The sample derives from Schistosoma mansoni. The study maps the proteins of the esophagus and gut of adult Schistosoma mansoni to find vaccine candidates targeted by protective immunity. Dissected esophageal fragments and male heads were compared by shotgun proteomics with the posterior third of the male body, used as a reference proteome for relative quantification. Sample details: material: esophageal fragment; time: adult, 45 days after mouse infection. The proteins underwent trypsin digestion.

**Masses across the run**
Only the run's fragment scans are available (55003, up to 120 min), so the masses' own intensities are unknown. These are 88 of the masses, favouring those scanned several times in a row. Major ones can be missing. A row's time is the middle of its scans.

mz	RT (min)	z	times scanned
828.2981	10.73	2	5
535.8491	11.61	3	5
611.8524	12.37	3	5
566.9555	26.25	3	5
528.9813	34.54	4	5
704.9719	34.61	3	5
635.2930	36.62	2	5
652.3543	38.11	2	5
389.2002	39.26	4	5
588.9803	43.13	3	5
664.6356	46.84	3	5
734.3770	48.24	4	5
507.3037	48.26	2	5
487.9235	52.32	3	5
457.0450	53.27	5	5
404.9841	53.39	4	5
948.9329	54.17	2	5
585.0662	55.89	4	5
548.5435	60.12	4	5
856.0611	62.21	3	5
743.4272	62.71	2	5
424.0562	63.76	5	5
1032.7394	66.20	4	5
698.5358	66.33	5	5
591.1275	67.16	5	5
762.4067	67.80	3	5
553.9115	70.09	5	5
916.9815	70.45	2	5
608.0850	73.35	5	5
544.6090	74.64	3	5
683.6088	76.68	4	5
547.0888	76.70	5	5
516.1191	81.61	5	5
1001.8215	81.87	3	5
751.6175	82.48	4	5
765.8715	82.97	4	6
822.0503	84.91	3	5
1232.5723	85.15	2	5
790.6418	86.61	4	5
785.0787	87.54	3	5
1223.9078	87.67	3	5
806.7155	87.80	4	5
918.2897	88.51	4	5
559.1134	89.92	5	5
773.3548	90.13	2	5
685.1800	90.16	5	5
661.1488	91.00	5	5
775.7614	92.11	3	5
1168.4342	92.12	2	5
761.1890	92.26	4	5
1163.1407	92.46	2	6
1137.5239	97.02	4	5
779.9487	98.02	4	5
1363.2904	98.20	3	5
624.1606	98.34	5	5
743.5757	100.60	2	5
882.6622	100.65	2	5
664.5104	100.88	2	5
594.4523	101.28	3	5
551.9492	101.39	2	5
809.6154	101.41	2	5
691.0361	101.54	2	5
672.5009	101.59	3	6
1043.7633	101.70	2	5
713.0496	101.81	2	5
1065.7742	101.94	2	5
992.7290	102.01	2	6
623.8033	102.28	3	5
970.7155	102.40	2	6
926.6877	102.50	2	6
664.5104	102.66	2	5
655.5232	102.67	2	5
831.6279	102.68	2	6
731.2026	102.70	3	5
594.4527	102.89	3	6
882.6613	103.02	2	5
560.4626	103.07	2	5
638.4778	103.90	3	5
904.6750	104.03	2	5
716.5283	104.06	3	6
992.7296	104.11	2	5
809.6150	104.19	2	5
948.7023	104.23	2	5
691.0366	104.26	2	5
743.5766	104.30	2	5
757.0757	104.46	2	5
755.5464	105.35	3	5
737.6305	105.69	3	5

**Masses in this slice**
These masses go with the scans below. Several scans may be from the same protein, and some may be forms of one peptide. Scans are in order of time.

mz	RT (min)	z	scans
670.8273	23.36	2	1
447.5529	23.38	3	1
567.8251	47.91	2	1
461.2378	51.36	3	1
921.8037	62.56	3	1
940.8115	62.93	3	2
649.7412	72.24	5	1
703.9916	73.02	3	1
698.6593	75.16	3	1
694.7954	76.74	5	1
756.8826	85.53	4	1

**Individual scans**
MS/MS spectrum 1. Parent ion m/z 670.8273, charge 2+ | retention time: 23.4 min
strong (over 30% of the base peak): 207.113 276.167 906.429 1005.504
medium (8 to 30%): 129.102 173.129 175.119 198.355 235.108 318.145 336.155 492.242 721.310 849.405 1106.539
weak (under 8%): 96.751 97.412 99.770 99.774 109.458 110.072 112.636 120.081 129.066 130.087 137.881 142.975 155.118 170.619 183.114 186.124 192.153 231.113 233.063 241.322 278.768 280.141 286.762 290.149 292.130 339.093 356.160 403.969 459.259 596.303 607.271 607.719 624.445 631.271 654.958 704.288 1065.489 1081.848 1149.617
Putative IDs: {"SFTVGKNDTDTR": "99%"}
Ion assignments:
175.12,y1+ +R
276.17,y2+ +T
607.27,y5+ +DTD
721.31,y6+ +N
906.43,y8+ +GK
1005.50,y9+ +V
1106.54,y10+ +T
235.11,b2+ +SF
336.16,b3+ +T
492.24,b5+ +VG
849.41,b8+ +KND
1065.49,b10+ +TD
704.29,y6-NH3+
318.15,b3-H2O+
207.11,a2+
186.12,internal GK
120.08,Imm-F

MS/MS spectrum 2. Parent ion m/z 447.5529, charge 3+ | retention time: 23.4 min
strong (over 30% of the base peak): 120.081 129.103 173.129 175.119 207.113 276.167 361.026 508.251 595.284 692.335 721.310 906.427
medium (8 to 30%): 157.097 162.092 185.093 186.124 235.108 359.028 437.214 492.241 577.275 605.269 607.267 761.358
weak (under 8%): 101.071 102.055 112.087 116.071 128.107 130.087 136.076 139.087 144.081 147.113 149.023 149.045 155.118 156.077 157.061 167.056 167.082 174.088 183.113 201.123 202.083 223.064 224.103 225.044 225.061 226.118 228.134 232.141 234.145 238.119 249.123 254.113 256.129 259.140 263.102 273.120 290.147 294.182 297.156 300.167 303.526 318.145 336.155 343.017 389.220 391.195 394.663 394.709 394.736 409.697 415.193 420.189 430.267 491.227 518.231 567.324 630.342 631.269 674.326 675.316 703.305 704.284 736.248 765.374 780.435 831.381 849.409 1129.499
Same neutral mass as scan 1, in a different charge state and at about the same time. The peaks in common include scan 1's b3+, b5+, b8+, y1+, y2+, y5+, y6+ and y8+.
Putative IDs: {"SFTVGKNDTDTR": "99%"}
Ion assignments:
175.12,y1+ +R
276.17,y2+ +T
391.20,y3+ +D
607.27,y5+ +DT
721.31,y6+ +N
906.43,y8+ +GK
235.11,b2+ +SF
336.16,b3+ +T
492.24,b5+ +VG
849.41,b8+ +KND
259.14,y2-NH3+
703.31,y6-H2O+
704.28,y6-NH3+
318.15,b3-H2O+
207.11,a2+
300.17,internal GKN
415.19,internal GKND
112.09,Imm-R-NH3
120.08,Imm-F
Further peaks fit a co-eluting peptide: GGSPSAFDR (2+, m/z 447.21): b3+ 202.08, y2+ 290.15, y3+ 437.21, y4+ 508.25, y5+ 595.28, y6+ 692.34

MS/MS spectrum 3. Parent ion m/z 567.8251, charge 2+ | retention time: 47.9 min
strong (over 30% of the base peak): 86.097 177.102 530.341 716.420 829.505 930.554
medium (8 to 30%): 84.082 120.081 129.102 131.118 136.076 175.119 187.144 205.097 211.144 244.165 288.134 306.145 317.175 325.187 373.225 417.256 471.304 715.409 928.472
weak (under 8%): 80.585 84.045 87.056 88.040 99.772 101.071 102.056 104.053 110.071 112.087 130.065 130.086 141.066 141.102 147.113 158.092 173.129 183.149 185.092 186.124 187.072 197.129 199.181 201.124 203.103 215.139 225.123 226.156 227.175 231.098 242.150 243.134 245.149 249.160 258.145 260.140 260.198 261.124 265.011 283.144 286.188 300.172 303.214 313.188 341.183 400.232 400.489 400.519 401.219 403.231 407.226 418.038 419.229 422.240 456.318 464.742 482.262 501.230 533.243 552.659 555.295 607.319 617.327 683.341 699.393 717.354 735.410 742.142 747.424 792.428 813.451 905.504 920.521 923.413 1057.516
Putative IDs: {"GFTLWINKR": "99%"}
Ion assignments:
175.12,y1+ +R
303.21,y2+ +K
417.26,y3+ +N
530.34,y4+ +I
716.42,y5+ +W
829.51,y6+ +L
930.55,y7+ +T
205.10,b2+ +GF
306.15,b3+ +T
419.23,b4+ +L
158.09,y1-NH3+
286.19,y2-NH3+
400.23,y3-NH3+
699.39,y5-NH3+
288.13,b3-H2O+
401.22,b4-H2O+
177.10,a2+
187.14,internal TL-CO
197.13,internal TL-H2O
215.14,internal TL
300.17,internal LW
84.08,Imm-K-NH3
86.10,Imm-L/I
87.06,Imm-N
112.09,Imm-R-NH3
120.08,Imm-F

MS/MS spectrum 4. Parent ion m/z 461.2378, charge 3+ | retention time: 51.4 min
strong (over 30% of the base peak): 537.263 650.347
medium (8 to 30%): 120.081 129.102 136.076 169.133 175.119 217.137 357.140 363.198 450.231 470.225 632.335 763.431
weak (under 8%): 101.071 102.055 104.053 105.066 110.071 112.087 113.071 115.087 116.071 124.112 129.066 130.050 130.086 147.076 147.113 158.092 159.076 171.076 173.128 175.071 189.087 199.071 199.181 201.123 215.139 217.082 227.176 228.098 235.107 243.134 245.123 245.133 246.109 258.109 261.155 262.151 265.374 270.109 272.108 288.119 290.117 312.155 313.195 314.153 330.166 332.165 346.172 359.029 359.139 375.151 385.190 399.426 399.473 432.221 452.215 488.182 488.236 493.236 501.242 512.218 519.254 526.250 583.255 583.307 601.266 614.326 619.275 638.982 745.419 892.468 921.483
Putative IDs: {"LMSASEILSSTSR": "99%"}
Ion assignments:
175.12,y1+ +R
262.15,y2+ +S
363.20,y3+ +T
450.23,y4+ +S
537.26,y5+ +S
650.35,y6+ +L
763.43,y7+ +I
892.47,y8+ +E
245.13,b2+ +LM
332.17,b3+ +S
619.28,b6+ +ASE
158.09,y1-NH3+
245.12,y2-NH3+
346.17,y3-NH3+
432.22,y4-H2O+
519.25,y5-H2O+
632.34,y6-H2O+
745.42,y7-H2O+
314.15,b3-H2O+
385.19,b4-H2O+
601.27,b6-H2O+
217.14,a2+
147.08,internal SS-CO
159.08,internal SA
171.08,internal ST-H2O
173.13,internal LS-CO
175.07,internal SS
189.09,internal ST
199.07,internal SE-H2O
199.18,internal IL-CO
201.12,internal LS
215.14,internal EI-CO
217.08,internal SE
227.18,internal IL
228.10,internal SAS-H2O
243.13,internal EI
246.11,internal SAS
270.11,internal ASE-H2O
272.11,internal MSA-H2O
288.12,internal ASE
290.12,internal MSA
312.16,internal SEI-H2O
330.17,internal SEI
375.15,internal SASE
102.06,Imm-E
104.05,Imm-M
112.09,Imm-R-NH3

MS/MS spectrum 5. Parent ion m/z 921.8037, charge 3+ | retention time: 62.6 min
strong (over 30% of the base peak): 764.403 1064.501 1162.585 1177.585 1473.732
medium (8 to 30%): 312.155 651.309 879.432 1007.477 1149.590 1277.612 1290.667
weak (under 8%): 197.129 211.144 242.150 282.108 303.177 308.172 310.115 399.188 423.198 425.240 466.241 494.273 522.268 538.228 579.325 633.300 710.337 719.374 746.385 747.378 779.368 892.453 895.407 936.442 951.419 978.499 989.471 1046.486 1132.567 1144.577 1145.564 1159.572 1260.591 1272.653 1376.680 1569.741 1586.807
Putative IDs: {"LGHDVELQDGILPVDPSVDGQLYQR": "99%"}
Ion assignments:
303.18,y2+ +QR
466.24,y3+ +Y
579.33,y4+ +L
879.43,y7+ +DGQ
978.50,y8+ +V
1162.59,y10+ +PS
1277.61,y11+ +D
1376.68,y12+ +V
1473.73,y13+ +P
1586.81,y14+ +L
308.17,b3+ +LGH
423.20,b4+ +D
522.27,b5+ +V
651.31,b6+ +E
892.45,b8+ +LQ
1007.48,b9+ +D
1064.50,b10+ +G
1177.59,b11+ +I
1290.67,b12+ +L
1149.59,b22++
747.38,y6-NH3+
1144.58,y10-H2O+
1145.56,y10-NH3+
1260.59,y11-NH3+
633.30,b6-H2O+
746.39,b7-H2O+
989.47,b9-H2O+
1046.49,b10-H2O+
1159.57,b11-H2O+
1272.65,b12-H2O+
494.27,a5+
197.13,internal PV
211.14,internal LP
242.15,internal LQ
310.12,internal GHD
312.16,internal PVD
399.19,internal VDPS
425.24,internal LPVD

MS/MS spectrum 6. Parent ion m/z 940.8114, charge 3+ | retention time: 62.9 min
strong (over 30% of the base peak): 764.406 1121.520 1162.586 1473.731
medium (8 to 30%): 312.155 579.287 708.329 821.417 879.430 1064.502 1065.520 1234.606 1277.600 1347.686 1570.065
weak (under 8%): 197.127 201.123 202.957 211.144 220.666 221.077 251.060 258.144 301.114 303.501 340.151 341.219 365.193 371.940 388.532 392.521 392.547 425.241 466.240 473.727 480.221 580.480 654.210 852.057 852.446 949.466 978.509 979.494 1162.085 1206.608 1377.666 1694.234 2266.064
Relative to scan 5, the neutral mass is about 57.02 Da heavier. Shared peaks include that scan's y3+, y7+, y8+, y10+, y11+ and y13+. Shifted by that mass: scan 5's b3+ to 365.19, b4+ to 480.22, b5+ to 579.29, b6+ to 708.33, b8+ to 949.47.
Putative IDs: {"(+57.02)-LGHDVELQDGILPVDPSVDGQLYQR": "60%", "LGH(+57.02)DVELQDGILPVDPSVDGQLYQR": "10%"}
The peaks do not settle the modification site.
Ion assignments for the first candidate:
466.24,y3+ +YQR
764.41,y6+ +GQL
879.43,y7+ +D
978.51,y8+ +V
1065.52,y9+ +S
1162.59,y10+ +P
1277.60,y11+ +D
1473.73,y13+ +PV
365.19,b3+ +(+57.02)-LGH
480.22,b4+ +D
579.29,b5+ +V
708.33,b6+ +E
821.42,b7+ +L
949.47,b8+ +Q
1064.50,b9+ +D
1121.52,b10+ +G
1234.61,b11+ +I
1347.69,b12+ +L
1162.09,y21-H2O++
1206.61,a11+
197.13,internal PV
211.14,internal LP
301.11,internal QDG
312.16,internal PVD
425.24,internal LPVD

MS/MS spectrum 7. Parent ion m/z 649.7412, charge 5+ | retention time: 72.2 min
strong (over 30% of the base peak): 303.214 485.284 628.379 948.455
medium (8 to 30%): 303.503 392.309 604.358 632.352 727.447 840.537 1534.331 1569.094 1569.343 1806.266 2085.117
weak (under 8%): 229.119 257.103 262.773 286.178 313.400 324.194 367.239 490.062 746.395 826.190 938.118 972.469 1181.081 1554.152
Putative IDs: {"RITNFNSDLADSVVYAHLMEQIVPIDKR": "90%"}
Ion assignments:
303.21,y2+ +KR
628.38,y5+ +PID
727.45,y6+ +V
840.54,y7+ +I
485.28,b4+
632.35,b5+ +F
746.40,b6+ +N
948.46,b8+ +SD
604.36,a5+
229.12,internal DL
286.18,internal SVV

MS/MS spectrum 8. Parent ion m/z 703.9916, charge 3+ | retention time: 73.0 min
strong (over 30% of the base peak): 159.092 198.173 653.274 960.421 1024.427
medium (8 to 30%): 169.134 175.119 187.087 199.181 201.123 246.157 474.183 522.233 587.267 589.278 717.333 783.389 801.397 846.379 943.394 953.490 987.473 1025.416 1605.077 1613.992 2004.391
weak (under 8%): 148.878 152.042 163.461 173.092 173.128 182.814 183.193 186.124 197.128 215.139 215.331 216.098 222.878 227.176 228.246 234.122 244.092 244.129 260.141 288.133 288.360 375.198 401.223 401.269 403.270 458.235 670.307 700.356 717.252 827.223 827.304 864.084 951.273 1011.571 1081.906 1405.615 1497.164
Putative IDs: {"DDKDILTWVNEQMM(+15.99)EAR": "95%"}
Ion assignments:
175.12,y1+ +R
246.16,y2+ +A
375.20,y3+ +E
522.23,y4+ +M(+15.99)
653.27,y5+ +M
1024.43,y8+ +NEQ
474.18,b4+
587.27,b5+ +I
700.36,b6+ +L
801.40,b7+ +T
987.47,b8+ +W
458.24,y4-CH4SO+
589.28,y5-CH4SO+
717.33,y6-CH4SO+
846.38,y7-CH4SO+
960.42,y8-CH4SO+
783.39,b7-H2O+
197.13,internal LT-H2O
199.18,internal IL-CO
215.14,internal LT
216.10,internal NE-CO
227.18,internal IL
244.09,internal NE
244.13,internal DK
260.14,internal TW-CO
288.13,internal TW
159.09,Imm-W

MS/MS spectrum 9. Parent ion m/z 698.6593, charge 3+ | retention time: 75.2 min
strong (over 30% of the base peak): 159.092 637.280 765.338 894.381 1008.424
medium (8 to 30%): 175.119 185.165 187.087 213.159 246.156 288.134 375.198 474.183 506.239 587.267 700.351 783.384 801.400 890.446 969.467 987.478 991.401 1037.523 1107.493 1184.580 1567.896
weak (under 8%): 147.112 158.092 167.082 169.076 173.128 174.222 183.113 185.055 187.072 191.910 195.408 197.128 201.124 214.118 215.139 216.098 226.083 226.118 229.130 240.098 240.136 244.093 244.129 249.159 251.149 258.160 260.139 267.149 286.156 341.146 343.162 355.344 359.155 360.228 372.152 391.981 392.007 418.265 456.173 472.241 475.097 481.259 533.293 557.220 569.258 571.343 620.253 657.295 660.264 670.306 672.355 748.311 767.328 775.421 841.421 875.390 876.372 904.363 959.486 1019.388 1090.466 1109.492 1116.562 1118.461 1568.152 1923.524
Against scan 8, the neutral mass is about 16.00 Da lighter. The peaks in common include that scan's b4+, b5+, b6+, b7+, b8+, y1+, y2+ and y3+. Moved by the same mass: scan 8's y4+ to 506.24, y5+ to 637.28, y8+ to 1008.42.
Putative IDs: {"DDKDILTWVNEQMMEAR": "98%"}
Ion assignments:
175.12,y1+ +R
246.16,y2+ +A
375.20,y3+ +E
506.24,y4+ +M
637.28,y5+ +M
765.34,y6+ +Q
894.38,y7+ +E
1008.42,y8+ +N
1107.49,y9+ +V
359.16,b3+ +DDK
474.18,b4+ +D
587.27,b5+ +I
700.35,b6+ +L
801.40,b7+ +T
987.48,b8+ +W
158.09,y1-NH3+
229.13,y2-NH3+
620.25,y5-NH3+
748.31,y6-NH3+
876.37,y7-H2O+
991.40,y8-NH3+
1090.47,y9-NH3+
341.15,b3-H2O+
456.17,b4-H2O+
569.26,b5-H2O+
783.38,b7-H2O+
969.47,b8-H2O+
672.36,a6+
959.49,a8+
197.13,internal LT-H2O
214.12,internal VN
215.14,internal LT
216.10,internal NE-CO
226.08,internal NE-H2O
244.09,internal NE
244.13,internal DK
258.16,internal WV-CO
260.14,internal TW-CO
286.16,internal WV
288.13,internal TW
343.16,internal VNE
372.15,internal NEQ
472.24,internal DKDI
159.09,Imm-W

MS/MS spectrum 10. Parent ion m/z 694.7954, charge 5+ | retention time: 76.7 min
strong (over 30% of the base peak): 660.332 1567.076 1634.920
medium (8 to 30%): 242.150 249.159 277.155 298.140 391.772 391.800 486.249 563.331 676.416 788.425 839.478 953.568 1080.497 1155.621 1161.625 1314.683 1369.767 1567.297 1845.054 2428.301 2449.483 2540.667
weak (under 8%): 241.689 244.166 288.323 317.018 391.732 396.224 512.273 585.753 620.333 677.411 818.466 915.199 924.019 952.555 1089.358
Putative IDs: {"AKPLSSFRDPALATGIPILQLLEHIKPNSTNK": "60%"}
Ion assignments:
660.33,y6+
788.43,y7+ +K
1634.92,y14+
1845.05,y16+ +PI
249.16,b5++

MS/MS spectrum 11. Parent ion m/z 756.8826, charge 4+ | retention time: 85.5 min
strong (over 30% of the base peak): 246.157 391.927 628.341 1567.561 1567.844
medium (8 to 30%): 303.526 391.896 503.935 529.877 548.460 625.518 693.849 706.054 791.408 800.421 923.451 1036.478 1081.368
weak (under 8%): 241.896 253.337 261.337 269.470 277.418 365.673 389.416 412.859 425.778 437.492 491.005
Putative IDs: {"NNDNRDRLNLAFLATLFNMYPGLDAR": "60%"}
Ion assignments:
246.16,y2+ +AR
628.34,y6+
791.41,y7+ +Y
1036.48,y9+ +NM

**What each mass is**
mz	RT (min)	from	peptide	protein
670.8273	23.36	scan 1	SFTVGKNDTDTR	Fimbrin, putative (A0A3Q0KEJ8)
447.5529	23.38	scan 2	SFTVGKNDTDTR	Fimbrin, putative (A0A3Q0KEJ8)
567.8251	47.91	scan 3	GFTLWINKR	Fimbrin, putative (A0A3Q0KEJ8)
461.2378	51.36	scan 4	LMSASEILSSTSR	Fimbrin, putative (A0A3Q0KEJ8)
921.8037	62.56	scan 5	LGHDVELQDGILPVDPSVDGQLYQR	Fimbrin, putative (A0A3Q0KEJ8)
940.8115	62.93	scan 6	(+57.02)-LGHDVELQDGILPVDPSVDGQLYQR (uncertain)	Fimbrin, putative (A0A3Q0KEJ8), if the peptide is right
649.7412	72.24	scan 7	RITNFNSDLADSVVYAHLMEQIVPIDKR	Fimbrin, putative (A0A3Q0KEJ8)
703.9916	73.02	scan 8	DDKDILTWVNEQMM(+15.99)EAR	Fimbrin, putative (A0A3Q0KEJ8)
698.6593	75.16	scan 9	DDKDILTWVNEQMMEAR	Fimbrin, putative (A0A3Q0KEJ8)
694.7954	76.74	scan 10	AKPLSSFRDPALATGIPILQLLEHIKPNSTNK (uncertain)	Fimbrin, putative (A0A3Q0KEJ8), if the peptide is right
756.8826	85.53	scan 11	NNDNRDRLNLAFLATLFNMYPGLDAR (uncertain)	Fimbrin, putative (A0A3Q0KEJ8), if the peptide is right

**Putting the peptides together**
- Scans 1, 2, 3, 4, 5, 7, 8 and 9: 6 peptides of Fimbrin, putative (A0A3Q0KEJ8). These scans cover residues 95-106, 116-149, 281-308, 311-323 and 515-531 of its 651 residues. Scans 6, 10 and 11 may belong here too.